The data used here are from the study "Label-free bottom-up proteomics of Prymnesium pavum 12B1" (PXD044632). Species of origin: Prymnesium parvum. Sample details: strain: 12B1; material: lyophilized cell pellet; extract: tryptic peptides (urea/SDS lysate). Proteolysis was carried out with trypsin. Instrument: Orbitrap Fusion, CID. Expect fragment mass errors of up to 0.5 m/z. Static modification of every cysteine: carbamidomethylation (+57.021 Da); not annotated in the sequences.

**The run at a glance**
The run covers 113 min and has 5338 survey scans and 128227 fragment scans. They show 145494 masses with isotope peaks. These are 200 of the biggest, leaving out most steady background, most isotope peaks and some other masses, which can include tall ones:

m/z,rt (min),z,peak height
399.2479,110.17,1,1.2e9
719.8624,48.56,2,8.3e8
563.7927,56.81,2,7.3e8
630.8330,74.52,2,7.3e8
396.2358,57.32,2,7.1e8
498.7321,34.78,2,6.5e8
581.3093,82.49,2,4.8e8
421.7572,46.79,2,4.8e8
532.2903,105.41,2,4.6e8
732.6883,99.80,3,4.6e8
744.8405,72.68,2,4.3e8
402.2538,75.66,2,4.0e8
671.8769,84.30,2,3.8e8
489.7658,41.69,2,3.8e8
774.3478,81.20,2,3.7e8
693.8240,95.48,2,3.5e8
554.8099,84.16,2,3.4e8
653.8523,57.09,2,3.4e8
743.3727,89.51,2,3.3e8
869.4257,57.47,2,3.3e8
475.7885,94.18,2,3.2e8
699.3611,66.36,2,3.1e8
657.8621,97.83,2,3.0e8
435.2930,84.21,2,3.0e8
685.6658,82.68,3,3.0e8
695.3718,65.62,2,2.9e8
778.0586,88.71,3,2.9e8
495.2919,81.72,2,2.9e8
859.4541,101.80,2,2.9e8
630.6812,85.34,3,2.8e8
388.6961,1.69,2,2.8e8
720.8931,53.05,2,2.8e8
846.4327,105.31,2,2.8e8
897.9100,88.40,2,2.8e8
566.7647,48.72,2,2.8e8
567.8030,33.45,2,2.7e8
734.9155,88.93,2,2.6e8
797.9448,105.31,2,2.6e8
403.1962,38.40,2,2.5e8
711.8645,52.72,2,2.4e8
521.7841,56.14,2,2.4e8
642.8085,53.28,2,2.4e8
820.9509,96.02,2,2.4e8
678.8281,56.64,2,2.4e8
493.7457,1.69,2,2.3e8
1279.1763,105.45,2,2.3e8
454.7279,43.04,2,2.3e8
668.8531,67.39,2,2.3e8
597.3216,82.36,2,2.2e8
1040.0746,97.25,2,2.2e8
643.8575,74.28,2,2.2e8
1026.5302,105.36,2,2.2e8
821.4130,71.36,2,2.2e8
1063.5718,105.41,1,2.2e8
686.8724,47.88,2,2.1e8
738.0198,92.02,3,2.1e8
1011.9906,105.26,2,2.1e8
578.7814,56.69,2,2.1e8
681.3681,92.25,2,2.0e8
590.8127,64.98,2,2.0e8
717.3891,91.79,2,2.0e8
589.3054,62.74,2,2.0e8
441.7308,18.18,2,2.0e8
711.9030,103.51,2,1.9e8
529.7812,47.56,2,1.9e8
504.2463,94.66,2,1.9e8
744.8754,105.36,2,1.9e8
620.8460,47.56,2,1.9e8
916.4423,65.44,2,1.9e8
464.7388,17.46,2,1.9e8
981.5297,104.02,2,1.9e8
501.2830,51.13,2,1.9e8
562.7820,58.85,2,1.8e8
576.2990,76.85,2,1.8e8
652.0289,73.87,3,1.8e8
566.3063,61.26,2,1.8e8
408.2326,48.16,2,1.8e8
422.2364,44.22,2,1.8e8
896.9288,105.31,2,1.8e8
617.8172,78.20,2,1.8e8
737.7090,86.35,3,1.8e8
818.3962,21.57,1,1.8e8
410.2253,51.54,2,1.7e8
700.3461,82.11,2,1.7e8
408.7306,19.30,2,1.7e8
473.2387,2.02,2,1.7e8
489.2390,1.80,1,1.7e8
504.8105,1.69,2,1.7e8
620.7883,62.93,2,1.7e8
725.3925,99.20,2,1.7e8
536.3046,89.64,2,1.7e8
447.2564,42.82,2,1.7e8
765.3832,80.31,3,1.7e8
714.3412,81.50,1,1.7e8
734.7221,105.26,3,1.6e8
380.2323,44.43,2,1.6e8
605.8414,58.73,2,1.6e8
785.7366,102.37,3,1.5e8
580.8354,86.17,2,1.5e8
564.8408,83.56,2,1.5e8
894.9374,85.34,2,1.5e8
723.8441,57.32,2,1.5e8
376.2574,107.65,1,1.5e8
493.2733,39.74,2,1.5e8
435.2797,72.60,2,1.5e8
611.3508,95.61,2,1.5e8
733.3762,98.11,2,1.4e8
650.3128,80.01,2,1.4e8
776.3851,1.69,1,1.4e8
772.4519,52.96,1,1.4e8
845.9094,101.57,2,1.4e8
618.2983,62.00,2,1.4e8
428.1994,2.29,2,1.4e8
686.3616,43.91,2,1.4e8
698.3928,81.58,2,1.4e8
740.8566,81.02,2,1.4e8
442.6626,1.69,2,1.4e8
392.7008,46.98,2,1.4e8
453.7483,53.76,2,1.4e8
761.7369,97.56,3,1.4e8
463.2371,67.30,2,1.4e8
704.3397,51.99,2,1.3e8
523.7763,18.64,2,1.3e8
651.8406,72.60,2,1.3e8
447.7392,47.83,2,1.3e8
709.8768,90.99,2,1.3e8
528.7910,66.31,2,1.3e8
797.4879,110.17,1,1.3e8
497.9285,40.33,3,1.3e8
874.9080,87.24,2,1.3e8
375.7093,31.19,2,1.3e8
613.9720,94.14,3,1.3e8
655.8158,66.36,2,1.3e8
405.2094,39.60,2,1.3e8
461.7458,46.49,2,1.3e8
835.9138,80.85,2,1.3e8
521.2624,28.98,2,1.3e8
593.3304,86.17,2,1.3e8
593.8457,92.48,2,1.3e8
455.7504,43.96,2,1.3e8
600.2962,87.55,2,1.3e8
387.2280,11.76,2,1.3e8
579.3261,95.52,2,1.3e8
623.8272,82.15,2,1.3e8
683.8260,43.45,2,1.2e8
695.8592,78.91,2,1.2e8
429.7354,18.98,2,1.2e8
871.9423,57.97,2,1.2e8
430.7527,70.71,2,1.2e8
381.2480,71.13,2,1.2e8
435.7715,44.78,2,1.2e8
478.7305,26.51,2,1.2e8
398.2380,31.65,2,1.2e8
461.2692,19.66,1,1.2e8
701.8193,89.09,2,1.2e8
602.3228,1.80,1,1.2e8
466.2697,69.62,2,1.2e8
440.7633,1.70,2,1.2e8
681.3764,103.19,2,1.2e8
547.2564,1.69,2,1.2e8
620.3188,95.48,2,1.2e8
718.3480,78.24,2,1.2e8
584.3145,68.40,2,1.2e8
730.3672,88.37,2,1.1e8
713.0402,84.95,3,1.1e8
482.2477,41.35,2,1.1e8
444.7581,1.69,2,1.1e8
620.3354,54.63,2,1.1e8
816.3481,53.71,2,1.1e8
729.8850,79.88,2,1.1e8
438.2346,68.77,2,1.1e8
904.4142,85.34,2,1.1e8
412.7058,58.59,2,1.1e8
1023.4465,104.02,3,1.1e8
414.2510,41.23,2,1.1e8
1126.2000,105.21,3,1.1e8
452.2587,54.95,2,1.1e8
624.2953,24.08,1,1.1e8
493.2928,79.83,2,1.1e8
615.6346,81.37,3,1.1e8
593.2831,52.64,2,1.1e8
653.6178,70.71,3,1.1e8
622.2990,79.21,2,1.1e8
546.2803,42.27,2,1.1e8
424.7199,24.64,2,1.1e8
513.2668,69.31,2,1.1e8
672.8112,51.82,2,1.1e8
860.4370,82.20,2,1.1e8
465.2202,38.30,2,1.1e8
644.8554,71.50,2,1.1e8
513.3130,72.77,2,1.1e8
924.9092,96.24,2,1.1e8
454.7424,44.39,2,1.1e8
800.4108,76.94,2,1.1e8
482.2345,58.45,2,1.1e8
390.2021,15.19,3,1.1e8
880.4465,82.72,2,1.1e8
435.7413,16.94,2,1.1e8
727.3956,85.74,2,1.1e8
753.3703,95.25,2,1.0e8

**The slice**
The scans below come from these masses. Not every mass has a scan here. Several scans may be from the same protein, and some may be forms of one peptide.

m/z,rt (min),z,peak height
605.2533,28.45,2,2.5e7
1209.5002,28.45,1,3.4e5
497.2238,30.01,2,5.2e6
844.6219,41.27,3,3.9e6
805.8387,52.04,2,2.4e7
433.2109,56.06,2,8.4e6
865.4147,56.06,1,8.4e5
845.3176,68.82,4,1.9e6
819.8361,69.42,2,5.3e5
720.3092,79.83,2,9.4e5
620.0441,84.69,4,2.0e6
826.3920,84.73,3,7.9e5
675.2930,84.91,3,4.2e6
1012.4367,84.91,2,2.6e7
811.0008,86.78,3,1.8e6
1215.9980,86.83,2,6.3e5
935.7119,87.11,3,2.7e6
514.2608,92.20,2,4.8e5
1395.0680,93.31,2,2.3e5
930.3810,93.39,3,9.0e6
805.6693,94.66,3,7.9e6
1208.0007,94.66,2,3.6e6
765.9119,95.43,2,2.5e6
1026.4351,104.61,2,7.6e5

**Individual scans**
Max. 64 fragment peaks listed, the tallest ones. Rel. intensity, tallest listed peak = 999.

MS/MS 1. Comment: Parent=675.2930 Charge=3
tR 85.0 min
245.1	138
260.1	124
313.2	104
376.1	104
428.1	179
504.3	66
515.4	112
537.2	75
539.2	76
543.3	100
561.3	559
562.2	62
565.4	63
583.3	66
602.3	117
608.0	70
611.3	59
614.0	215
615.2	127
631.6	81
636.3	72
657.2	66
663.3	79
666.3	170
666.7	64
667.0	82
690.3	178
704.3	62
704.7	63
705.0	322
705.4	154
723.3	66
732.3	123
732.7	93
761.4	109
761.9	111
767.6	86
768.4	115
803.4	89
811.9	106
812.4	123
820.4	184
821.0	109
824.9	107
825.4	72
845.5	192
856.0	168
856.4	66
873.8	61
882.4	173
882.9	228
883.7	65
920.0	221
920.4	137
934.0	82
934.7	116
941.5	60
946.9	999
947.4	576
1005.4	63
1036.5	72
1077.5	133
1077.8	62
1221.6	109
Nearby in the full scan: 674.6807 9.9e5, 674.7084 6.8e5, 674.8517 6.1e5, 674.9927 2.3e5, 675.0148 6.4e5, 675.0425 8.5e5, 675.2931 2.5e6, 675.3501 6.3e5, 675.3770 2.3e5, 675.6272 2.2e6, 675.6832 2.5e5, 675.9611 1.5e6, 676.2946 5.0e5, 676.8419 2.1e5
Fragment assignments: 376.1 [y3], 504.3 [y4], 561.3 [y5], 690.3 [y6], 803.4 [y7], 260.1 [b2], 428.1 [b4], 515.4 [b5], 732.3 [b7], 845.5 [b8], 1005.4 [b9], 1221.6 [b11], 611.3 [b11++], 824.9 [b15++], 882.4 [b16++], 946.9 [b17++], 543.3 [y5-H2O], 666.3 [y12-H2O++], 657.2 [b6-H2O], 602.3 [b11-H2O++], 723.3 [b13-H2O++], 704.3 [a7], 562.2 [y5 isotope]
Rank 1: VCPASCGICSELEGKDEL
Probability: 99%
Protein: ShKT domain-containing protein (AB1Y20_023137, A0AB34JDI6)

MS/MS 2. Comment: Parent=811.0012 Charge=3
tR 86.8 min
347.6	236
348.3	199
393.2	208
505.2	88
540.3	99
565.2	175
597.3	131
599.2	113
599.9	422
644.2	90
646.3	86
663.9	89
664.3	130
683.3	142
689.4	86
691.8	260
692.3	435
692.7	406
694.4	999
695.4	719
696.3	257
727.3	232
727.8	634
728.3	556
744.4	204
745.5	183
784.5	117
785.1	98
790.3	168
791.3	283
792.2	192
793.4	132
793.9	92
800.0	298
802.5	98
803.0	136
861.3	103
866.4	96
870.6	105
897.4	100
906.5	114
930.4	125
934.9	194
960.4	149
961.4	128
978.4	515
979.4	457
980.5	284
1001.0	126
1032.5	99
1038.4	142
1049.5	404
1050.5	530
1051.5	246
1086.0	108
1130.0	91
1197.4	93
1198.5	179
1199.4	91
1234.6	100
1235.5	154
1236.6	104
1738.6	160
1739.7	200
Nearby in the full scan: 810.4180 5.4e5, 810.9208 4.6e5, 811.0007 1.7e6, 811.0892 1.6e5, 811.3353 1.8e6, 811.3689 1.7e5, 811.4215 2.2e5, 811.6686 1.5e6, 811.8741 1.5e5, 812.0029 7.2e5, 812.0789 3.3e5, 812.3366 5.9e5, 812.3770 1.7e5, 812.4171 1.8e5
Fragment assignments: 393.2 [y3], 540.3 [y4], 597.3 [y5], 694.4 [y6], 347.6 [y6++], 1197.4 [y10], 599.2 [y10++], 691.8 [y12++], 727.8 [y13++], 565.2 [b4], 978.4 [b8], 1049.5 [b9], 1234.6 [b11], 960.4 [b8-H2O], 1032.5 [b9-NH3], 790.3 [b6-H2O or y7-H2O], 791.3 [b6-NH3 or y7-NH3]
Rank 1: FQCEGWGLAGQCNDNPGFM[Oxidation]AR
Probability: 90%
Protein: ShKT domain-containing protein (AB1Y20_023137, A0AB34JDI6)

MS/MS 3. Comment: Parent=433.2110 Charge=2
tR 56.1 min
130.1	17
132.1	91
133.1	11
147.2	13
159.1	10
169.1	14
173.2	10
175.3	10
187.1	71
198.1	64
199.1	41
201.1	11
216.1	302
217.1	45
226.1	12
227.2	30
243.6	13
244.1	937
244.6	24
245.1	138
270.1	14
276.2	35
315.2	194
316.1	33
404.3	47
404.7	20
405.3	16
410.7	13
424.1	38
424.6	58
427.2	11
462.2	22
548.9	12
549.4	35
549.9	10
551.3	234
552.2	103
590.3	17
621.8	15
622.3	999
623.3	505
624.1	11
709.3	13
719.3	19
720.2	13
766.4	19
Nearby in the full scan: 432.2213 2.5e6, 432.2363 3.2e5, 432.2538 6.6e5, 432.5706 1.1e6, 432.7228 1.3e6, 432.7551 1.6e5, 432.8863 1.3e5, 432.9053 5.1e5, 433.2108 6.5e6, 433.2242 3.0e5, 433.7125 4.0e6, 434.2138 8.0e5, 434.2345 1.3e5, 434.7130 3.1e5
Fragment assignments: 276.2 [y2], 404.3 [y3], 551.3 [y4], 622.3 [y5], 244.1 [b2], 315.2 [b3], 462.2 [b4], 216.1 [a2], 424.1 [precursor-H2O++], 552.2 [y4 isotope], 623.3 [y5 isotope]
Rank 1: GWAFQEK
Probability: 95%
Protein: ShKT domain-containing protein (AB1Y20_023137, A0AB34JDI6)

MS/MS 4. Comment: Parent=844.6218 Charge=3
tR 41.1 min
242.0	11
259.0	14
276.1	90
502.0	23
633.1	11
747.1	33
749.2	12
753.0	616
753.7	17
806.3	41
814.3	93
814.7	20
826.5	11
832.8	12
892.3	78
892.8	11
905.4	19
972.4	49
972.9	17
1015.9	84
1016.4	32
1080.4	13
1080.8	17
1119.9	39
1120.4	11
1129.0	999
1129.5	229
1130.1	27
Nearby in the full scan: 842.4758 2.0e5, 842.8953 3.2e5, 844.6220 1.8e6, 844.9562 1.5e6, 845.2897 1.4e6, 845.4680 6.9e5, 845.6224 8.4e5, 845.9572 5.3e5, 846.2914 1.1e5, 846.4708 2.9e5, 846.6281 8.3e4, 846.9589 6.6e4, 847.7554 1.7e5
Fragment assignments: 814.3 [y13++], 892.3 [y15++], 972.4 [y16++], 1015.9 [y17++], 1129.0 [y19++], 753.0 [y19+++], 276.1 [b2], 502.0 [b4], 806.3 [b7], 1119.9 [y19-H2O++], 747.1 [y19-H2O+++]
Rank 1: DCPESCGVCTTGCMDHDENCK
Probability: 90%
Protein: ShKT domain-containing protein (AB1Y20_023137, A0AB34JDI6)

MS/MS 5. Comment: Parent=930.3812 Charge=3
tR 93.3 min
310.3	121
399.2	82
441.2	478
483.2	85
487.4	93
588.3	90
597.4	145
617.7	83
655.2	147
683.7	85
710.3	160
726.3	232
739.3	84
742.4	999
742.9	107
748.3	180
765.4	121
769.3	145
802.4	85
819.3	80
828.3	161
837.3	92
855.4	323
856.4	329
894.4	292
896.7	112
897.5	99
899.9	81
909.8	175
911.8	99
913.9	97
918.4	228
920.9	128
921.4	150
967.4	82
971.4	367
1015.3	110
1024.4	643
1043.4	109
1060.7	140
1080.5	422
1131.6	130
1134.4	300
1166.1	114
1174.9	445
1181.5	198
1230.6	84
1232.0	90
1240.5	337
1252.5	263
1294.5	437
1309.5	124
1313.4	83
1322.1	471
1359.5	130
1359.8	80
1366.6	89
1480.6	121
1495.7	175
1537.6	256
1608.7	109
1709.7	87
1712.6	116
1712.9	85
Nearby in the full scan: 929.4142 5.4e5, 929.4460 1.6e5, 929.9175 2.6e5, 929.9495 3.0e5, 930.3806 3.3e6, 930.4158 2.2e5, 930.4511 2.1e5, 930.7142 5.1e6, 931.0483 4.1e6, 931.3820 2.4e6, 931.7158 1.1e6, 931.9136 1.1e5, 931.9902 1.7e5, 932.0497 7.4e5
Fragment assignments: 310.3 [y2], 441.2 [y3], 588.3 [y4], 742.4 [y6], 856.4 [y7], 971.4 [y8], 1134.4 [y9], 1294.5 [y10], 1480.6 [y12], 1537.6 [y13], 769.3 [y13++], 1608.7 [y14], 1709.7 [y15], 855.4 [y15++], 726.3 [b6], 894.4 [b8], 1080.5 [b9], 1181.5 [b10], 1252.5 [b11], 1309.5 [b12], 655.2 [b12++], 1366.6 [b13], 683.7 [b13++], 1495.7 [b14], 748.3 [b14++], 828.3 [b15++], 909.8 [b16++], 967.4 [b17++], 1024.4 [b18++], 1174.9 [b21++], 1240.5 [b22++], 1322.1 [b23++], 1166.1 [b21-H2O++]
Rank 1: DLHAECPAWTAGGECYDNPGFMYK
Probability: 99%
Protein: ShKT domain-containing protein (AB1Y20_023137, A0AB34JDI6)

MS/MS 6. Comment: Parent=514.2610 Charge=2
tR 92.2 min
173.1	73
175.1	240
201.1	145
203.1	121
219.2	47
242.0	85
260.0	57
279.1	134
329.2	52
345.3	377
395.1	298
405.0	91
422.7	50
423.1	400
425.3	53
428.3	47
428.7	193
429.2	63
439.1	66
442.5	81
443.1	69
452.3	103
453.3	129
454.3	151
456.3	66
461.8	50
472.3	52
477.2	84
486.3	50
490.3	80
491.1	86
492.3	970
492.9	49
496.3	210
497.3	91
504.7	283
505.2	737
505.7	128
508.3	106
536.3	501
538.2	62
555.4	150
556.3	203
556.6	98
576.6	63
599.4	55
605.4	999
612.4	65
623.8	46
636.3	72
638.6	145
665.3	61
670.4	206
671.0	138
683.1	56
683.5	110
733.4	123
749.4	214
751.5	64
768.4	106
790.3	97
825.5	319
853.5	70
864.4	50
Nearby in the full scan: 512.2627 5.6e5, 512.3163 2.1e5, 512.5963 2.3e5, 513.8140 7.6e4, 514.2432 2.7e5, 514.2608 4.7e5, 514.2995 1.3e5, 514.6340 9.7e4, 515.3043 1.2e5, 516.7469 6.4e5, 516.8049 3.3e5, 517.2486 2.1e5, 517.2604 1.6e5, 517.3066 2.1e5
Fragment assignments: 345.3 [y3], 492.3 [y4], 605.4 [y5], 768.4 [y6], 825.5 [y7], 203.1 [b2], 260.0 [b3], 423.1 [b4], 536.3 [b5], 683.5 [b6], 853.5 [b8], 751.5 [y6-NH3], 665.3 [b6-H2O], 175.1 [a2 or y1], 505.2 [precursor-H2O++]
Rank 1: DSGYLFGLR
Probability: 99%
Protein: Kinase (AB1Y20_023665, A0AB34JH09)

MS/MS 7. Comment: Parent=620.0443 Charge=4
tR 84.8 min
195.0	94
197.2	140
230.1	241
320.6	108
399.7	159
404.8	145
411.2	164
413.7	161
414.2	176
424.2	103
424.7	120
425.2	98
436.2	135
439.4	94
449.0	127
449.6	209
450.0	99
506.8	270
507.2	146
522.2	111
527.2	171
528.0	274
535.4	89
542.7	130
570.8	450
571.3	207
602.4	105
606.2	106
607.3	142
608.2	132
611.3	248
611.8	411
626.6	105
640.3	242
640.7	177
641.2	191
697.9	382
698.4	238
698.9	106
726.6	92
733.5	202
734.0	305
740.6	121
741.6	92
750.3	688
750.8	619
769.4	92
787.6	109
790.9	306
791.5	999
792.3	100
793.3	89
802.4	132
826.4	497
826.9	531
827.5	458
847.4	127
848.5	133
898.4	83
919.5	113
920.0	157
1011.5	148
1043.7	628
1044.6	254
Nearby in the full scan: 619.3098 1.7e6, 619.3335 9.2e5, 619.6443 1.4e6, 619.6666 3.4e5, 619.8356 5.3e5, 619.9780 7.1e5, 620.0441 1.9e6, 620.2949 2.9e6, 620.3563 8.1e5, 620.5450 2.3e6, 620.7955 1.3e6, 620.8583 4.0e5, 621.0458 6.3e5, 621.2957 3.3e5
Fragment assignments: 626.6 [y6], 740.6 [y7], 439.4 [y8++], 640.7 [y11++], 697.9 [y12++], 733.5 [y13++], 790.9 [y14++], 919.5 [y16++], 750.3 [y19+++], 230.1 [b2], 527.2 [b4], 320.6 [b5++], 413.7 [b6++], 506.8 [b8++], 826.4 [b6 or y15++]
Rank 1: TQCHIWADADECLHNPIAVVK
Probability: 99%
Protein: ShKT domain-containing protein (AB1Y20_023137, A0AB34JDI6)

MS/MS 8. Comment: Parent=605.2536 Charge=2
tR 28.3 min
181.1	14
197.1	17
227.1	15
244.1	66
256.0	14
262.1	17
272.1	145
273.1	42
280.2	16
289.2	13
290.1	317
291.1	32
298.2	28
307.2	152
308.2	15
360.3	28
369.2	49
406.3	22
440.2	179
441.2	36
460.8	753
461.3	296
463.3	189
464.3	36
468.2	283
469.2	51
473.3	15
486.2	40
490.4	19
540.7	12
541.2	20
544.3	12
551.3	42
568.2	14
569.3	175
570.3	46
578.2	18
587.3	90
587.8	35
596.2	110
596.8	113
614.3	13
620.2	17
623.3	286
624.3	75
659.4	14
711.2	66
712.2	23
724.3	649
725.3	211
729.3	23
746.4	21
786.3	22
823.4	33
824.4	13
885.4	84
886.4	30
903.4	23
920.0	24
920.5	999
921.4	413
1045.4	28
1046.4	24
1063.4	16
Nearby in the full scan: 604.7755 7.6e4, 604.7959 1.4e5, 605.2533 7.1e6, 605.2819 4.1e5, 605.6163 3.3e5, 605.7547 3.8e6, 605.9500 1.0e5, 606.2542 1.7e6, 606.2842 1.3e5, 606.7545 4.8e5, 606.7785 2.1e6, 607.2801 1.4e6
Fragment assignments: 307.2 [y2], 406.3 [y3], 463.3 [y4], 623.3 [y5], 724.3 [y6], 823.4 [y7], 920.5 [y8], 460.8 [y8++], 290.1 [b2], 486.2 [b4], 587.3 [b5], 903.4 [b8], 272.1 [b2-H2O], 369.2 [b3-H2O], 468.2 [b4-H2O], 569.3 [b5-H2O], 729.3 [b6-H2O], 786.3 [b7-H2O], 885.4 [b8-H2O], 1045.4 [b9-H2O], 596.2 [precursor-H2O++], 464.3 [y4 isotope], 624.3 [y5 isotope], 725.3 [y6 isotope], 824.4 [y7 isotope], 921.4 [y8 isotope]
Rank 1: ECPVTCGVCK
Probability: 99%
Protein: ShKT domain-containing protein (AB1Y20_023137, A0AB34JDI6)

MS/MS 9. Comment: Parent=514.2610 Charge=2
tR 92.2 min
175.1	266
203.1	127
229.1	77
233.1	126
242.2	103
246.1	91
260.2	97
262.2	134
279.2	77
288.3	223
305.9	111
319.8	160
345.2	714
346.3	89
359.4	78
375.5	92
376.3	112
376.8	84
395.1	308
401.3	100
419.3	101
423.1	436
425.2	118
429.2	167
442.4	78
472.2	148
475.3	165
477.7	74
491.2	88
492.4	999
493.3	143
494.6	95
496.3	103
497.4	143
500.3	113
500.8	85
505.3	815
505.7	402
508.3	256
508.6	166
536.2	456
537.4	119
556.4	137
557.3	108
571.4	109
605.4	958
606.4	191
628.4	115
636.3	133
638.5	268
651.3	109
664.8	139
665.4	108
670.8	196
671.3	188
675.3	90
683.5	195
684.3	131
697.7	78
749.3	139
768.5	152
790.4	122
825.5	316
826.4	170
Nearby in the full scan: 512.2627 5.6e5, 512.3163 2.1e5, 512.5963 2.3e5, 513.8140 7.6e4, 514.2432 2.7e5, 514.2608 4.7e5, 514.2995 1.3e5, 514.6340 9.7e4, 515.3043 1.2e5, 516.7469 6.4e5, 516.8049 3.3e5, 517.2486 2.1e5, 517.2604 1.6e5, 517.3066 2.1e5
Same precursor as scan 6 and at about the same time. Recurring here: that scan's b3, b4, b5, y3, y4, y5, y6 and y7.
Fragment assignments: 288.3 [y2], 345.2 [y3], 492.4 [y4], 605.4 [y5], 768.5 [y6], 825.5 [y7], 203.1 [b2], 260.2 [b3], 423.1 [b4], 536.2 [b5], 475.3 [y4-NH3], 242.2 [b3-H2O], 665.4 [b6-H2O], 175.1 [y1 or a2], 505.3 [precursor-H2O++], 493.3 [y4 isotope], 537.4 [b5 isotope], 606.4 [y5 isotope], 826.4 [y7 isotope]
Rank 1: DSGYLFGLR
Probability: 99%
Protein: Kinase (AB1Y20_023665, A0AB34JH09)

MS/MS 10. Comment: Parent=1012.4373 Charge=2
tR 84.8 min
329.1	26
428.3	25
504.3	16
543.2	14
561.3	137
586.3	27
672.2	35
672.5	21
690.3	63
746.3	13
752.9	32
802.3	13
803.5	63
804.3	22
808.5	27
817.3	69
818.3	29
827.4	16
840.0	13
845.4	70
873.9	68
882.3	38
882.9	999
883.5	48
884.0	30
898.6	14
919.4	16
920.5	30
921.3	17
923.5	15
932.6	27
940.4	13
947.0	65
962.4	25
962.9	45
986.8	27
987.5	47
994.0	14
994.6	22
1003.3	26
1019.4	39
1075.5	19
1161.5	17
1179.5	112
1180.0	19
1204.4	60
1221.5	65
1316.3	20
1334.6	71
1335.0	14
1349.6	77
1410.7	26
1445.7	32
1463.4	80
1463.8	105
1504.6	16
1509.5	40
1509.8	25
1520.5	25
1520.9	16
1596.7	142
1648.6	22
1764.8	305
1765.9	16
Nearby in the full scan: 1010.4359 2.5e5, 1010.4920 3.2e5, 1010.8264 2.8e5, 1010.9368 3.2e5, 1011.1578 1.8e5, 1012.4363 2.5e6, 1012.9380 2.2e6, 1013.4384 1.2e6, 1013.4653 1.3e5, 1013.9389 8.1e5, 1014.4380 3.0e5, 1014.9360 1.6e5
The same neutral mass as scan 1, in a different charge state and at about the same time. Shared peaks include that scan's b4, b8, b11, b17++, y4, y5, y6 and y7.
Fragment assignments: 504.3 [y4], 561.3 [y5], 690.3 [y6], 803.5 [y7], 932.6 [y8], 1019.4 [y9], 1179.5 [y10], 1349.6 [y12], 1596.7 [y14], 1764.8 [y16], 882.9 [y16++], 962.9 [y17++], 428.3 [b4], 845.4 [b8], 1221.5 [b11], 1334.6 [b12], 1463.8 [b13], 1520.5 [b14], 947.0 [b17++], 1161.5 [y10-H2O], 827.4 [b8-H2O], 987.5 [b9-H2O], 1445.7 [b13-H2O], 329.1 [a3], 817.3 [a8], 1765.9 [y16 isotope]
Rank 1: VCPASCGICSELEGKDEL
Probability: 99%
Protein: ShKT domain-containing protein (AB1Y20_023137, A0AB34JDI6)

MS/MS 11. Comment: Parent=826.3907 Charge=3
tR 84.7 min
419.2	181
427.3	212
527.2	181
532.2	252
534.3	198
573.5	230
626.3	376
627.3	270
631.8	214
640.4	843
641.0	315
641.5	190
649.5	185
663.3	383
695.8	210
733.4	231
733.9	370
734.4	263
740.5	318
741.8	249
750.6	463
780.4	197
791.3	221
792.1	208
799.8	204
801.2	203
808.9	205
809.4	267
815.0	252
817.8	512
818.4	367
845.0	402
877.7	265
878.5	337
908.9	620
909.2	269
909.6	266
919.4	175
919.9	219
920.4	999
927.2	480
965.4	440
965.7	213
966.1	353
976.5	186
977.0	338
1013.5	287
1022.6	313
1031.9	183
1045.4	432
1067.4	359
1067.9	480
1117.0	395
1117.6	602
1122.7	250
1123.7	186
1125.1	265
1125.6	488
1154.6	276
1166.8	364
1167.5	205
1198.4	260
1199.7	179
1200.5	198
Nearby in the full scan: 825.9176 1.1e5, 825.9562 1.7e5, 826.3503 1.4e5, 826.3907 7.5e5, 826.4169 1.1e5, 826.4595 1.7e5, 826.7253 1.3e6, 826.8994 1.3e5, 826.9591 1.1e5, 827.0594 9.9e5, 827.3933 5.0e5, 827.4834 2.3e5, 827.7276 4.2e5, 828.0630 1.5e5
Same neutral mass as scan 7, at another charge and at about the same time. The peaks in common include scan 7's b4, y6, y7, y13++, y14++ and y16++.
Fragment assignments: 626.3 [y6], 740.5 [y7], 877.7 [y8], 733.4 [y13++], 791.3 [y14++], 919.9 [y16++], 976.5 [y17++], 527.2 [b4], 1198.4 [b10], 801.2 [b13++], 1031.9 [b17++], 1067.4 [b18++], 809.4 [b6-NH3], 792.1 [b13-H2O++], 640.4 [b5 or y11++]
Rank 1: TQCHIWADADECLHNPIAVVK
Probability: 99%
Protein: ShKT domain-containing protein (AB1Y20_023137, A0AB34JDI6)

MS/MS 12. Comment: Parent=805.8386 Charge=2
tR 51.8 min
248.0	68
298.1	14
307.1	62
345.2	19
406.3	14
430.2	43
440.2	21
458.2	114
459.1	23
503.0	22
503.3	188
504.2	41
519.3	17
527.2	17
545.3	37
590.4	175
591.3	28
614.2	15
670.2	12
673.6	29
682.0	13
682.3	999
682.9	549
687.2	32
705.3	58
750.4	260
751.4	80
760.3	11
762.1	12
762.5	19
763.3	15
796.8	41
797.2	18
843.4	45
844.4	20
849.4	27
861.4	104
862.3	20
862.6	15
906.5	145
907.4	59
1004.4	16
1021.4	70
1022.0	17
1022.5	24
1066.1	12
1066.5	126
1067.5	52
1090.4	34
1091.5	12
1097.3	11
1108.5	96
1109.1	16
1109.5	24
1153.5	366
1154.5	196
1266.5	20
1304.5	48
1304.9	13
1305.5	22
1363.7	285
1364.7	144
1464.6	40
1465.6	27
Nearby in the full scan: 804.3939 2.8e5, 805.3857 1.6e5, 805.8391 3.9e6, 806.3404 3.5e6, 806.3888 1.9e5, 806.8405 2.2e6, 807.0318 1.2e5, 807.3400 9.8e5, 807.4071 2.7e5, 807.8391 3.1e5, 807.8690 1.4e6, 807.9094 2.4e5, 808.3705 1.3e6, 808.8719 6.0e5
Fragment assignments: 307.1 [y2], 503.3 [y4], 590.4 [y5], 750.4 [y6], 849.4 [y7], 906.5 [y8], 1066.5 [y9], 1153.5 [y10], 1266.5 [y11], 1363.7 [y12], 682.3 [y12++], 248.0 [b2], 345.2 [b3], 458.2 [b4], 545.3 [b5], 705.3 [b6], 861.4 [b8], 1021.4 [b9], 1108.5 [b10], 1304.5 [b12], 1464.6 [b13], 440.2 [b4-H2O], 527.2 [b5-H2O], 687.2 [b6-H2O], 843.4 [b8-H2O], 1090.4 [b10-H2O], 430.2 [a4], 796.8 [precursor-H2O++], 459.1 [b4 isotope], 504.2 [y4 isotope], 591.3 [y5 isotope], 751.4 [y6 isotope], 862.3 [b8 isotope], 907.4 [y8 isotope], 1067.5 [y9 isotope], 1091.5 [b10-H2O isotope], 1154.5 [y10 isotope], 1364.7 [y12 isotope], 1465.6 [b13 isotope]
Rank 1: SCPISCGVCSPVCK
Probability: 99%
Protein: ShKT domain-containing protein (AB1Y20_023137, A0AB34JDI6)

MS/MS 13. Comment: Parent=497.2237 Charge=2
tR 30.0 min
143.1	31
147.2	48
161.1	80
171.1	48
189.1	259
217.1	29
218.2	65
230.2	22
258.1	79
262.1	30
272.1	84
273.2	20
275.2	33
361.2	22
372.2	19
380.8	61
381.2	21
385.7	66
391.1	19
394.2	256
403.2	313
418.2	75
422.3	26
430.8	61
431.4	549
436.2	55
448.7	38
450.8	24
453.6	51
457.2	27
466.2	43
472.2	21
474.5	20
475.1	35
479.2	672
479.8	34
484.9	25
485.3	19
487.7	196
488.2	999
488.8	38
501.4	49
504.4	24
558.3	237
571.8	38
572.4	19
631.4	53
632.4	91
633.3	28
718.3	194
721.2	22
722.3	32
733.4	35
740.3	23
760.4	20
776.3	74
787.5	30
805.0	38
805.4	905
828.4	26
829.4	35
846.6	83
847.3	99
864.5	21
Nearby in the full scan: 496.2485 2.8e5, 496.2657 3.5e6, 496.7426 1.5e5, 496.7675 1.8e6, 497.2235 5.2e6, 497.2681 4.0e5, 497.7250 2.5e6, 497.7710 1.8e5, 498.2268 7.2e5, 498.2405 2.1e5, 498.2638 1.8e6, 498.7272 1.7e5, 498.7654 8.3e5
Fragment assignments: 147.2 [y1], 218.2 [y2], 501.4 [y4], 558.3 [y5], 718.3 [y6], 805.4 [y7], 403.2 [y7++], 189.1 [b2], 436.2 [b4], 776.3 [b7], 847.3 [b8], 787.5 [y7-H2O], 394.2 [y7-H2O++], 171.1 [b2-H2O], 258.1 [b3-H2O], 418.2 [b4-H2O], 475.1 [b5-H2O], 829.4 [b8-H2O], 161.1 [a2], 488.2 [precursor-H2O++]
Rank 1: STSCGPWAK
Probability: 99%
Protein: ShKT domain-containing protein (AB1Y20_023137, A0AB34JDI6)

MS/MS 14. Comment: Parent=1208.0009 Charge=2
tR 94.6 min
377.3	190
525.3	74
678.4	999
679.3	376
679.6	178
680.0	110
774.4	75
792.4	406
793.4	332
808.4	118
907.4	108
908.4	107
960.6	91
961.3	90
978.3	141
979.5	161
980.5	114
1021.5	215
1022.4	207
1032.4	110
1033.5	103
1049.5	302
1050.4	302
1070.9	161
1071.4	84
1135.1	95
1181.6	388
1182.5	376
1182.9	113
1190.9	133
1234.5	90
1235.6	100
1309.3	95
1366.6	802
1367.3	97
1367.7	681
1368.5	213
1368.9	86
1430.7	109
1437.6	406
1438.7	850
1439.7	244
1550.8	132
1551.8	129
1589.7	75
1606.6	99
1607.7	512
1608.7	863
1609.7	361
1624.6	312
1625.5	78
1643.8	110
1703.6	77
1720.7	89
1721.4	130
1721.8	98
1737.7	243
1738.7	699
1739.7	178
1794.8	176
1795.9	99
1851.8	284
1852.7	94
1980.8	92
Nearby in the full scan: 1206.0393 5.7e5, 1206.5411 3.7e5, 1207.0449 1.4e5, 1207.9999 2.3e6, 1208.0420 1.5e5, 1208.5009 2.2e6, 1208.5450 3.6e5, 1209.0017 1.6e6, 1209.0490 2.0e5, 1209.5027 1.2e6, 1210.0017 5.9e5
Against scan 2, this peptide measures about 15.99 Da lighter. Shared peaks include scan 2's b9 and b11. Shifted by that mass: scan 2's y3 to 377.3, y6 to 678.4, y10 to 1181.6.
Fragment assignments: 377.3 [y3], 678.4 [y6], 792.4 [y7], 907.4 [y8], 1021.5 [y9], 1181.6 [y10], 1366.6 [y12], 1437.6 [y13], 1550.8 [y14], 1607.7 [y15], 808.4 [b6], 1049.5 [b9], 1234.5 [b11], 1737.7 [b15], 774.4 [y7-H2O], 1589.7 [y15-H2O], 960.6 [b8-H2O], 1032.4 [b9-NH3], 1606.6 [b14-NH3], 1720.7 [b15-NH3], 679.3 [y6 isotope], 1551.8 [y14 isotope]
Rank 1: FQCEGWGLAGQCNDNPGFMAR
Probability: 99%
Protein: ShKT domain-containing protein (AB1Y20_023137, A0AB34JDI6)

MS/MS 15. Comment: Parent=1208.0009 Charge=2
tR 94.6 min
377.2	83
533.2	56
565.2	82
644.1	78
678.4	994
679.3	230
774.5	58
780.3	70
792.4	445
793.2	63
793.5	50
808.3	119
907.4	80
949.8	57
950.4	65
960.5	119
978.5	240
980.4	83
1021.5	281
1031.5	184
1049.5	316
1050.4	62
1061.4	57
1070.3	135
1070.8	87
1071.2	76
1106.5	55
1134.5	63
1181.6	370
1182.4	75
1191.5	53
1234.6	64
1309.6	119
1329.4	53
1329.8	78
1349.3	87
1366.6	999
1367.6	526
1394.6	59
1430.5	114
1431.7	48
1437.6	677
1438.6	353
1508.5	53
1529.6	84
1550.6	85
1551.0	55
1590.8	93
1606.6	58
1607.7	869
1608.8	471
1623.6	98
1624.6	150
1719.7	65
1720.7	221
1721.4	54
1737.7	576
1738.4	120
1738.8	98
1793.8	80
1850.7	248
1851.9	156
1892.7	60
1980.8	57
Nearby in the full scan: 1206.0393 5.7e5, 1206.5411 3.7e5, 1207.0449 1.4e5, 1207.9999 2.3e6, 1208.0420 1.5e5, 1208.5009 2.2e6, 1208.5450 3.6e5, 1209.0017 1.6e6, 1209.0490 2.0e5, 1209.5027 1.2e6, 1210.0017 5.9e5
The same precursor as scan 14 and at about the same time. The peaks in common include that scan's y7, y8, y9, y10, y12, y13, y14 and y15.
Fragment assignments: 377.2 [y3], 678.4 [y6], 792.4 [y7], 907.4 [y8], 1021.5 [y9], 1181.6 [y10], 1309.6 [y11], 1366.6 [y12], 1437.6 [y13], 1550.6 [y14], 1607.7 [y15], 1793.8 [y16], 1850.7 [y17], 1070.3 [y19++], 1134.5 [y20++], 565.2 [b4], 808.3 [b6], 978.5 [b8], 1049.5 [b9], 1106.5 [b10], 1234.6 [b11], 1394.6 [b12], 1623.6 [b14], 1737.7 [b15], 774.5 [y7-H2O], 1590.8 [y15-NH3], 960.5 [b8-H2O], 1031.5 [b9-H2O], 1606.6 [b14-NH3], 1719.7 [b15-H2O], 1720.7 [b15-NH3], 780.3 [a6], 950.4 [a8], 679.3 [y6 isotope], 1050.4 [b9 isotope], 1182.4 [y10 isotope], 1367.6 [y12 isotope], 1438.6 [y13 isotope], 1608.8 [y15 isotope], 1851.9 [y17 isotope]
Rank 1: FQCEGWGLAGQCNDNPGFMAR
Probability: 99%
Protein: ShKT domain-containing protein (AB1Y20_023137, A0AB34JDI6)

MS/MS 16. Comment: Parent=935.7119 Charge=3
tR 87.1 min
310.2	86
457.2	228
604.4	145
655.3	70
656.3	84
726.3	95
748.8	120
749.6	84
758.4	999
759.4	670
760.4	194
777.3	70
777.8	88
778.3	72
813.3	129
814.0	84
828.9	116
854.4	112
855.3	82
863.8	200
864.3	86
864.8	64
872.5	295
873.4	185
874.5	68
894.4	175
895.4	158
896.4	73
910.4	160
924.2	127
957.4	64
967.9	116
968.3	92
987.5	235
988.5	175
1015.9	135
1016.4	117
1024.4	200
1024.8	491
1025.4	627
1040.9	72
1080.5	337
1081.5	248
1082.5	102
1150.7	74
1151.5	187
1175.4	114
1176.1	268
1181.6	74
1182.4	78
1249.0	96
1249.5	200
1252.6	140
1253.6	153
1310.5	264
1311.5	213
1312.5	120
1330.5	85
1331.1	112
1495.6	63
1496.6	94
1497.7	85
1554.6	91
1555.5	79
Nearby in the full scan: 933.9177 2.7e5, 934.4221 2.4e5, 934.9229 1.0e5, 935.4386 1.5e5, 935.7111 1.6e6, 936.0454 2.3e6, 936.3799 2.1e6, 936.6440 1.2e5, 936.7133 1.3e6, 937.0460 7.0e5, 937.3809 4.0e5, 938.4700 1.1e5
Relative to scan 5, this peptide measures about 15.99 Da heavier. Shared peaks include that scan's b9, b10, b11, b12++, b14, b17++, b18++ and y2. Shifted by that mass, divided by the ion's charge: that scan's b22++ to 1249.0, y3 to 457.2, y4 to 604.4, y6 to 758.4, y7 to 872.5.
Fragment assignments: 310.2 [y2], 457.2 [y3], 604.4 [y4], 758.4 [y6], 872.5 [y7], 987.5 [y8], 1150.7 [y9], 1310.5 [y10], 1496.6 [y12], 777.3 [y13++], 813.3 [y14++], 863.8 [y15++], 1040.9 [y18++], 726.3 [b6], 894.4 [b8], 1080.5 [b9], 1181.6 [b10], 1252.6 [b11], 655.3 [b12++], 1495.6 [b14], 967.9 [b17++], 1024.8 [b18++], 1249.0 [b22++], 1176.1 [y20-H2O++], 748.8 [y12++ or b14++], 873.4 [y7 isotope], 988.5 [y8 isotope], 1081.5 [b9 isotope], 1311.5 [y10 isotope], 1497.7 [y12 isotope]
Rank 1: DLHAECPAWTAGGECYDNPGFM[Oxidation]YK
Probability: 99%
Protein: ShKT domain-containing protein (AB1Y20_023137, A0AB34JDI6)

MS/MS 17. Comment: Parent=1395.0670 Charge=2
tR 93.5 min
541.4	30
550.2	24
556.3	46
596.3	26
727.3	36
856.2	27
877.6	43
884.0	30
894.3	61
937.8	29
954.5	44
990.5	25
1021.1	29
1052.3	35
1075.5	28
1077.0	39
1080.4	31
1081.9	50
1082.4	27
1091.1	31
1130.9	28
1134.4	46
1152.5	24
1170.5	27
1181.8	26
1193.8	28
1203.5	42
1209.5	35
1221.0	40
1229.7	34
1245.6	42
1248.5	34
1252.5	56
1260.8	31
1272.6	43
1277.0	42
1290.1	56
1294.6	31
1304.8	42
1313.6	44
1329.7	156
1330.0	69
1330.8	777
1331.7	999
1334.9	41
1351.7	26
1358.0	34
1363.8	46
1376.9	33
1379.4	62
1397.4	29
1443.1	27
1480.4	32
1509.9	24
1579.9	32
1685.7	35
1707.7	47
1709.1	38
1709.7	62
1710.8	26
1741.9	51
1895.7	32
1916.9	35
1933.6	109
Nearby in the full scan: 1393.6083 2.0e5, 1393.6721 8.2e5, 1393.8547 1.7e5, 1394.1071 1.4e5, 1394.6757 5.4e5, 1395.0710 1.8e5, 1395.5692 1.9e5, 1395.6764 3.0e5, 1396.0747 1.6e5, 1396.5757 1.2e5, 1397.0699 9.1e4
Same neutral mass as scan 5, at another charge and at about the same time. The peaks in common include that scan's b8, b9, b11, y7, y9, y10, y12 and y15.
Fragment assignments: 856.2 [y7], 1134.4 [y9], 1294.6 [y10], 1480.4 [y12], 1709.7 [y15], 1895.7 [y16], 894.3 [b8], 1080.4 [b9], 1252.5 [b11], 1933.6 [b17], 954.5 [y8-NH3], 1052.3 [a9], 1710.8 [y15 isotope]
Rank 1: DLHAECPAWTAGGECYDNPGFMYK
Probability: 90%
Protein: ShKT domain-containing protein (AB1Y20_023137, A0AB34JDI6)

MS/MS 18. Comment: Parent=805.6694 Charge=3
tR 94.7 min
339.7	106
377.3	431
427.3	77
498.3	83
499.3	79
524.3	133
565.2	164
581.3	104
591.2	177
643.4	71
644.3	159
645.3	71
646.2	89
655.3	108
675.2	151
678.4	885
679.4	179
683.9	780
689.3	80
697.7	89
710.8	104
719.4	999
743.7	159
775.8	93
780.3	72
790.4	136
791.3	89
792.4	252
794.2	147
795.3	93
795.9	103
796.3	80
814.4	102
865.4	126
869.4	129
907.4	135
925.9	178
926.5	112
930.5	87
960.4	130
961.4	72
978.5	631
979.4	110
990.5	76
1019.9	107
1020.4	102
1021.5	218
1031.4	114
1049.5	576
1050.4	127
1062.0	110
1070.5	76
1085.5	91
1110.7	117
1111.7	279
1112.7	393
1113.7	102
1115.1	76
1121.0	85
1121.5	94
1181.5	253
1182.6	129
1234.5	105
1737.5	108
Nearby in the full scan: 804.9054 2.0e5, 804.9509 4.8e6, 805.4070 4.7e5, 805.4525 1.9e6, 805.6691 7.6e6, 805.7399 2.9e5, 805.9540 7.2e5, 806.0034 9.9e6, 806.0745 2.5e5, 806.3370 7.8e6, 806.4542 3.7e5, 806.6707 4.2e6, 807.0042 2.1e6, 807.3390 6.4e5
Same neutral mass as scan 14, in a different charge state and at about the same time. Recurring here: scan 14's b9, b11, y3, y6, y7, y8, y9 and y10.
Fragment assignments: 377.3 [y3], 524.3 [y4], 581.3 [y5], 678.4 [y6], 339.7 [y6++], 792.4 [y7], 907.4 [y8], 1021.5 [y9], 1181.5 [y10], 591.2 [y10++], 655.3 [y11++], 683.9 [y12++], 719.4 [y13++], 775.8 [y14++], 925.9 [y17++], 990.5 [y18++], 1070.5 [y19++], 565.2 [b4], 865.4 [b7], 978.5 [b8], 1049.5 [b9], 1234.5 [b11], 697.7 [b12++], 869.4 [b15++], 1019.9 [b18++], 1085.5 [b19++], 1121.0 [b20++], 790.4 [b6-H2O], 960.4 [b8-H2O], 1031.4 [b9-H2O], 780.3 [a6], 679.4 [y6 isotope], 979.4 [b8 isotope], 1050.4 [b9 isotope], 1182.6 [y10 isotope]
Rank 1: FQCEGWGLAGQCNDNPGFMAR
Probability: 99%
Protein: ShKT domain-containing protein (AB1Y20_023137, A0AB34JDI6)

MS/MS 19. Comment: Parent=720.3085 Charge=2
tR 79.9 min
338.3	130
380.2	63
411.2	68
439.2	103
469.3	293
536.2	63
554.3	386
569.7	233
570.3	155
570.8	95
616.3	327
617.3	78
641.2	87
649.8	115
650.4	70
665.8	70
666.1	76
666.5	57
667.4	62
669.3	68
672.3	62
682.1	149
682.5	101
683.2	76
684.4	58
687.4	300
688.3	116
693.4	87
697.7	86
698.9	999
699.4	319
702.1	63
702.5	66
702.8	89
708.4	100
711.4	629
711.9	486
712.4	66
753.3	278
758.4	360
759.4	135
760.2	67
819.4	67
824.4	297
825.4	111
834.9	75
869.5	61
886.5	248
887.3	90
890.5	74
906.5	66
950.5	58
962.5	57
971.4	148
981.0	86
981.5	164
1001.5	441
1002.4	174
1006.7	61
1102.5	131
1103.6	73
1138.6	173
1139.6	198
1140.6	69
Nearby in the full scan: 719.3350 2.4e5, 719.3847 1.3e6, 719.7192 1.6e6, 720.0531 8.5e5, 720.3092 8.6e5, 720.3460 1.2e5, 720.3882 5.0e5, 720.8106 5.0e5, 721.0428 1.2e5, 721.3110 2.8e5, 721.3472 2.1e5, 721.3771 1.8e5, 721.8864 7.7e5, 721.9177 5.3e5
Fragment assignments: 338.3 [y2], 469.3 [y3], 616.3 [y4], 687.4 [y5], 758.4 [y6], 886.5 [y7], 1001.5 [y8], 1138.6 [y9], 569.7 [y9++], 649.8 [y10++], 439.2 [b3], 554.3 [b4], 753.3 [b6], 824.4 [b7], 971.4 [b8], 1102.5 [b9], 869.5 [y7-NH3], 536.2 [b4-H2O], 411.2 [a3], 711.4 [precursor-H2O++], 617.3 [y4 isotope], 688.3 [y5 isotope], 759.4 [y6 isotope], 825.4 [b7 isotope], 1002.4 [y8 isotope], 1103.6 [b9 isotope]
Rank 1: [Formyl]-LCHDQAAFMYR
Probability: 85%
Protein: ShKT domain-containing protein (AB1Y20_023137, A0AB34JDI6)

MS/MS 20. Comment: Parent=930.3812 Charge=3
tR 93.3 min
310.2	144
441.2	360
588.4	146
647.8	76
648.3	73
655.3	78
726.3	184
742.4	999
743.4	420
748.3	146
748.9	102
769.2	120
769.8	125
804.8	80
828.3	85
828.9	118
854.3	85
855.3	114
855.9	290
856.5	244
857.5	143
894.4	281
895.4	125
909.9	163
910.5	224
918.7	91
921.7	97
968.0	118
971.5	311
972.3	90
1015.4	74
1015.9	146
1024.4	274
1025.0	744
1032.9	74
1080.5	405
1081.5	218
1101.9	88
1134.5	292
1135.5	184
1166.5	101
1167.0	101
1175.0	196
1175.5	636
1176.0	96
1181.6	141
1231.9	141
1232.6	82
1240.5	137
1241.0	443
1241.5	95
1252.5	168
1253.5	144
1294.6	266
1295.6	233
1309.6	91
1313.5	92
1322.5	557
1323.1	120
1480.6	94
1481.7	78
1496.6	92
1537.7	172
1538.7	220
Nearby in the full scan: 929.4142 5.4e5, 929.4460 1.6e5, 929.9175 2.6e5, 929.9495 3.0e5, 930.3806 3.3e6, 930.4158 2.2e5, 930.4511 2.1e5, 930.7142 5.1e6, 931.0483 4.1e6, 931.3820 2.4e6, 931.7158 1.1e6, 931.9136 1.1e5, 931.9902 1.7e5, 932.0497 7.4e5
Same precursor as scan 5 and at about the same time. Shared peaks include that scan's y7, y8, y9, y10, y12, y13, y13++ and y15++.
Fragment assignments: 310.2 [y2], 441.2 [y3], 588.4 [y4], 742.4 [y6], 856.5 [y7], 971.5 [y8], 1134.5 [y9], 1294.6 [y10], 647.8 [y10++], 1480.6 [y12], 1537.7 [y13], 769.8 [y13++], 804.8 [y14++], 855.3 [y15++], 726.3 [b6], 894.4 [b8], 1080.5 [b9], 1181.6 [b10], 1252.5 [b11], 1309.6 [b12], 655.3 [b12++], 748.3 [b14++], 828.3 [b15++], 909.9 [b16++], 1024.4 [b18++], 1175.0 [b21++], 1240.5 [b22++], 1322.5 [b23++], 1015.4 [b18-H2O++], 743.4 [y6 isotope], 857.5 [y7 isotope], 895.4 [b8 isotope], 972.3 [y8 isotope], 1081.5 [b9 isotope], 1135.5 [y9 isotope], 1253.5 [b11 isotope], 1295.6 [y10 isotope], 1481.7 [y12 isotope]
Rank 1: DLHAECPAWTAGGECYDNPGFMYK
Probability: 99%
Protein: ShKT domain-containing protein (AB1Y20_023137, A0AB34JDI6)

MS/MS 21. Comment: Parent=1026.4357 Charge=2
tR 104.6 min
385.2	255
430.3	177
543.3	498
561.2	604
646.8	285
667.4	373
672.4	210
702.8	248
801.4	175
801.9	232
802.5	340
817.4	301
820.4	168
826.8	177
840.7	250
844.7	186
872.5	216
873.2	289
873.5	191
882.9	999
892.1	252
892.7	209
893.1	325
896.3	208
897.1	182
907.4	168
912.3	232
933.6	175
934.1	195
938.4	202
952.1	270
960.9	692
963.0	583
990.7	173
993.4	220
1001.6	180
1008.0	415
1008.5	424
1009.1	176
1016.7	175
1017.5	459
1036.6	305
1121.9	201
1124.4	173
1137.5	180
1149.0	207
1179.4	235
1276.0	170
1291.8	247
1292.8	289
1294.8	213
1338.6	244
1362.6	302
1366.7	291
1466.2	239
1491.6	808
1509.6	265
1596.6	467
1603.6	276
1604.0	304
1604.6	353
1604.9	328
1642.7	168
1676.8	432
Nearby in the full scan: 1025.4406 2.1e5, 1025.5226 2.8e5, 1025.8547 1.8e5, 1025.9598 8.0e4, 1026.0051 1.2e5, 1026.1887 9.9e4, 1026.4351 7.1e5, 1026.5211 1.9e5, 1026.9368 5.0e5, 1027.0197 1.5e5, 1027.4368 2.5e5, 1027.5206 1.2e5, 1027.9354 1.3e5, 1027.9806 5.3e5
Compared with scan 10, this peptide measures about 28.00 Da heavier. The peaks in common include scan 10's y5, y10, y14, y16++ and y17++. Shifted by that mass, divided by the ion's charge: scan 10's b8 to 873.2, b12 to 1362.6, b13 to 1491.6, b17++ to 960.9.
Fragment assignments: 561.2 [y5], 1179.4 [y10], 1292.8 [y11], 646.8 [y11++], 1509.6 [y13], 1596.6 [y14], 882.9 [y16++], 963.0 [y17++], 385.2 [b3], 543.3 [b5], 873.2 [b8], 1362.6 [b12], 1491.6 [b13], 1676.8 [b15], 960.9 [b17++], 672.4 [y6-H2O], 1001.6 [y9-H2O], 1017.5 [precursor-H2O++]
Rank 1: [Formyl]-VCPASCGICSELEGKDEL
Probability: 90%
Protein: ShKT domain-containing protein (AB1Y20_023137, A0AB34JDI6)

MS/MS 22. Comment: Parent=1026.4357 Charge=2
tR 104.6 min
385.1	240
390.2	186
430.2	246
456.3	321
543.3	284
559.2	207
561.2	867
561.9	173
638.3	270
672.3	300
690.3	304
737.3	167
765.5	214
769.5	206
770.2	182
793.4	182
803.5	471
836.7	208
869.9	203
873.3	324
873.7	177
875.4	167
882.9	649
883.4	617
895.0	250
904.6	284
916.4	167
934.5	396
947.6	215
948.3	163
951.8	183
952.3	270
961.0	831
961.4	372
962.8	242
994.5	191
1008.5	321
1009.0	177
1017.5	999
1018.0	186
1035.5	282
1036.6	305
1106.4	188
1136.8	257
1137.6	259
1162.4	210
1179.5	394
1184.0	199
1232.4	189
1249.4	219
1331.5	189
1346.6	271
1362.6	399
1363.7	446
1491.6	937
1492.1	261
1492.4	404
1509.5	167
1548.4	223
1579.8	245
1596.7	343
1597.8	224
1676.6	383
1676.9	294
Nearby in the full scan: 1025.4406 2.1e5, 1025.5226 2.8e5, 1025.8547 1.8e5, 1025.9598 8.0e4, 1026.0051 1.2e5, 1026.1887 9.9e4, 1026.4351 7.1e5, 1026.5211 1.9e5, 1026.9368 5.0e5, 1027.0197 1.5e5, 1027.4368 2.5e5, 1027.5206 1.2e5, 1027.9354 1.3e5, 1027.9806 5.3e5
The same precursor as scan 21 and at about the same time. Recurring here: that scan's b15, b17++, y5, y10, y13, y14, y16++ and y17++.
Fragment assignments: 561.2 [y5], 690.3 [y6], 803.5 [y7], 1179.5 [y10], 1509.5 [y13], 1596.7 [y14], 882.9 [y16++], 962.8 [y17++], 385.1 [b3], 456.3 [b4], 543.3 [b5], 873.3 [b8], 1249.4 [b11], 1362.6 [b12], 1491.6 [b13], 1548.4 [b14], 1676.6 [b15], 961.0 [b17++], 672.3 [y6-H2O], 1017.5 [precursor-H2O++], 1597.8 [y14 isotope]
Rank 1: [Formyl]-VCPASCGICSELEGKDEL
Probability: 90%
Protein: ShKT domain-containing protein (AB1Y20_023137, A0AB34JDI6)

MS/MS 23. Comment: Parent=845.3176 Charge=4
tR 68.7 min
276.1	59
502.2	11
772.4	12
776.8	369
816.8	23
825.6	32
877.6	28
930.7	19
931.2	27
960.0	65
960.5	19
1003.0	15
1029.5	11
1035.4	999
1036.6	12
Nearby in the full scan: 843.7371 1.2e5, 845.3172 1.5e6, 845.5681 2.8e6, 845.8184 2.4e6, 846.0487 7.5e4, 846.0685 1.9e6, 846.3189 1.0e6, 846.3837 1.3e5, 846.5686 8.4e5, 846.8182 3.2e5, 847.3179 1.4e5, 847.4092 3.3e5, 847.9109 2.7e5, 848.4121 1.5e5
Fragment assignments: 877.6 [y22+++], 931.2 [y23+++], 960.0 [y24+++], 502.2 [b4], 1035.4 [y26+++ or b26+++]
Rank 1: DCPESCGVCTTGCMDHDENCKGWAFQEK
Probability: 90%
Protein: ShKT domain-containing protein (AB1Y20_023137, A0AB34JDI6)

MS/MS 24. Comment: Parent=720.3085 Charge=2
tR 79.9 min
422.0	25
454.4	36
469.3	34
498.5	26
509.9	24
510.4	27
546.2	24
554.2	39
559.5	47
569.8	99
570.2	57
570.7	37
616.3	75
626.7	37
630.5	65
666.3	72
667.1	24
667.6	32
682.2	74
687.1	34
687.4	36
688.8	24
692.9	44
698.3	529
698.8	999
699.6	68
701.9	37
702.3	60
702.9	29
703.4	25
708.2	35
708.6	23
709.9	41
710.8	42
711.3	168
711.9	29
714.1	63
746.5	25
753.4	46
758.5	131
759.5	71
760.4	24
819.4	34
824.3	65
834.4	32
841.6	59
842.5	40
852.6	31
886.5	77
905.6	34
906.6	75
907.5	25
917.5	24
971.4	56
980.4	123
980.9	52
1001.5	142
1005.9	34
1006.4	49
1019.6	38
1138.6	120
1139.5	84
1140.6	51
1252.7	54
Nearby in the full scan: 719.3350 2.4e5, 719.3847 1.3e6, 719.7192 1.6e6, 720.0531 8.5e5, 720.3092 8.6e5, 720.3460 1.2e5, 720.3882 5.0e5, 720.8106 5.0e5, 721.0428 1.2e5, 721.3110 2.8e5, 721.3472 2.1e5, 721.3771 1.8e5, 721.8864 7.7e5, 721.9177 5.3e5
Same precursor as scan 19 and at about the same time. Shared peaks include scan 19's y3, y4, y5, y6, y7, y8, y9 and y9++.
Fragment assignments: 469.3 [y3], 616.3 [y4], 687.4 [y5], 758.5 [y6], 886.5 [y7], 1001.5 [y8], 1138.6 [y9], 569.8 [y9++], 554.2 [b4], 682.2 [b5], 753.4 [b6], 824.3 [b7], 971.4 [b8], 711.3 [precursor-H2O++], 759.5 [y6 isotope], 1139.5 [y9 isotope]
Rank 1: [Formyl]-LCHDQAAFMYR
Probability: 85%
Protein: ShKT domain-containing protein (AB1Y20_023137, A0AB34JDI6)

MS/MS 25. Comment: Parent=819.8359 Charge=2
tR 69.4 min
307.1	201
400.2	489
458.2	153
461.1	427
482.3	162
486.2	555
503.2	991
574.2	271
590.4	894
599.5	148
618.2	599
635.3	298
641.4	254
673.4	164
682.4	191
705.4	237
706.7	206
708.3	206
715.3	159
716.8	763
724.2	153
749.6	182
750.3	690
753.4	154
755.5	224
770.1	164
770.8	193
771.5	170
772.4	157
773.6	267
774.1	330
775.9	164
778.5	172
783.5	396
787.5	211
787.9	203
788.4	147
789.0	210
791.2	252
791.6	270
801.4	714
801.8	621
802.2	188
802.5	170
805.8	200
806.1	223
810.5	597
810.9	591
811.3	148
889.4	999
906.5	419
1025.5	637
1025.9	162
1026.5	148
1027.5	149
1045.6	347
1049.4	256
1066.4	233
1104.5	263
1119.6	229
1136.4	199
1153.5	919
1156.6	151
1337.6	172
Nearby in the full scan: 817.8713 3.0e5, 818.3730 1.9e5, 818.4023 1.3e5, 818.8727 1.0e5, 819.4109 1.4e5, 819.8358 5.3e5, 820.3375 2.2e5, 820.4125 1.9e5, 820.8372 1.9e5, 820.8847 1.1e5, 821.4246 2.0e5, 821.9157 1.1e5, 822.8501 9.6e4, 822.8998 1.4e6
Relative to scan 12, this peptide measures about 27.99 Da heavier. The peaks in common include scan 12's y2, y4, y5, y6, y8, y9, y10 and y12++. Moved by the same mass: scan 12's b4 to 486.2, b8 to 889.4, b9 to 1049.4, b10 to 1136.4.
Fragment assignments: 307.1 [y2], 503.2 [y4], 590.4 [y5], 750.3 [y6], 906.5 [y8], 1066.4 [y9], 1153.5 [y10], 682.4 [y12++], 486.2 [b4], 889.4 [b8], 1049.4 [b9], 1136.4 [b10], 715.3 [b6-H2O], 458.2 [a4], 810.5 [precursor-H2O++]
Rank 1: [Formyl]-SCPISCGVCSPVCK
Probability: 85%
Protein: ShKT domain-containing protein (AB1Y20_023137, A0AB34JDI6)

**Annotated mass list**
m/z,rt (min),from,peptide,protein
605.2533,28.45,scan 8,ECPVTCGVCK,ShKT domain-containing protein (A0AB34JDI6)
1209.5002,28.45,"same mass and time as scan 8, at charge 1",ECPVTCGVCK,ShKT domain-containing protein (A0AB34JDI6)
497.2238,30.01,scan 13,STSCGPWAK,ShKT domain-containing protein (A0AB34JDI6)
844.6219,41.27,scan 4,DCPESCGVCTTGCMDHDENCK,ShKT domain-containing protein (A0AB34JDI6)
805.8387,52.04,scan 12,SCPISCGVCSPVCK,ShKT domain-containing protein (A0AB34JDI6)
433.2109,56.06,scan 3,GWAFQEK,ShKT domain-containing protein (A0AB34JDI6)
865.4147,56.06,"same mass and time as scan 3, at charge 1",GWAFQEK,ShKT domain-containing protein (A0AB34JDI6)
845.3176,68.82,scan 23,DCPESCGVCTTGCMDHDENCKGWAFQEK,ShKT domain-containing protein (A0AB34JDI6)
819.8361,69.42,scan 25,[Formyl]-SCPISCGVCSPVCK,ShKT domain-containing protein (A0AB34JDI6)
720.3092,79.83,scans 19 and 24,[Formyl]-LCHDQAAFMYR,ShKT domain-containing protein (A0AB34JDI6)
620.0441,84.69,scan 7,TQCHIWADADECLHNPIAVVK,ShKT domain-containing protein (A0AB34JDI6)
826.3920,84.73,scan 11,TQCHIWADADECLHNPIAVVK,ShKT domain-containing protein (A0AB34JDI6)
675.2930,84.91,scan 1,VCPASCGICSELEGKDEL,ShKT domain-containing protein (A0AB34JDI6)
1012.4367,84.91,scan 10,VCPASCGICSELEGKDEL,ShKT domain-containing protein (A0AB34JDI6)
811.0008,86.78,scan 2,FQCEGWGLAGQCNDNPGFM[Oxidation]AR,ShKT domain-containing protein (A0AB34JDI6)
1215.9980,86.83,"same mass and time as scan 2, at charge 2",FQCEGWGLAGQCNDNPGFM[Oxidation]AR,ShKT domain-containing protein (A0AB34JDI6)
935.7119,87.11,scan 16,DLHAECPAWTAGGECYDNPGFM[Oxidation]YK,ShKT domain-containing protein (A0AB34JDI6)
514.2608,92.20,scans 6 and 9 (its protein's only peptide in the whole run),DSGYLFGLR,Kinase (A0AB34JH09) (rests on one peptide)
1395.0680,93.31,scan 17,DLHAECPAWTAGGECYDNPGFMYK,ShKT domain-containing protein (A0AB34JDI6)
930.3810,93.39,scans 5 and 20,DLHAECPAWTAGGECYDNPGFMYK,ShKT domain-containing protein (A0AB34JDI6)
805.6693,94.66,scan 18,FQCEGWGLAGQCNDNPGFMAR,ShKT domain-containing protein (A0AB34JDI6)
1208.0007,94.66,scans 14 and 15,FQCEGWGLAGQCNDNPGFMAR,ShKT domain-containing protein (A0AB34JDI6)
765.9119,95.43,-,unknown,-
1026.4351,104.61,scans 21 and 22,[Formyl]-VCPASCGICSELEGKDEL,ShKT domain-containing protein (A0AB34JDI6)

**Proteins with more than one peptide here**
- Scans 1, 2, 3, 4, 5, 7, 8, 10, 11, 12, 13, 14, 15, 16, 17, 18, 19, 20, 21, 22, 23, 24 and 25: 11 peptides of ShKT domain-containing protein (AB1Y20_023137, A0AB34JDI6). These scans cover residues 23-31, 83-96, 100-130, 135-158 and 179-256 of its 256 residues.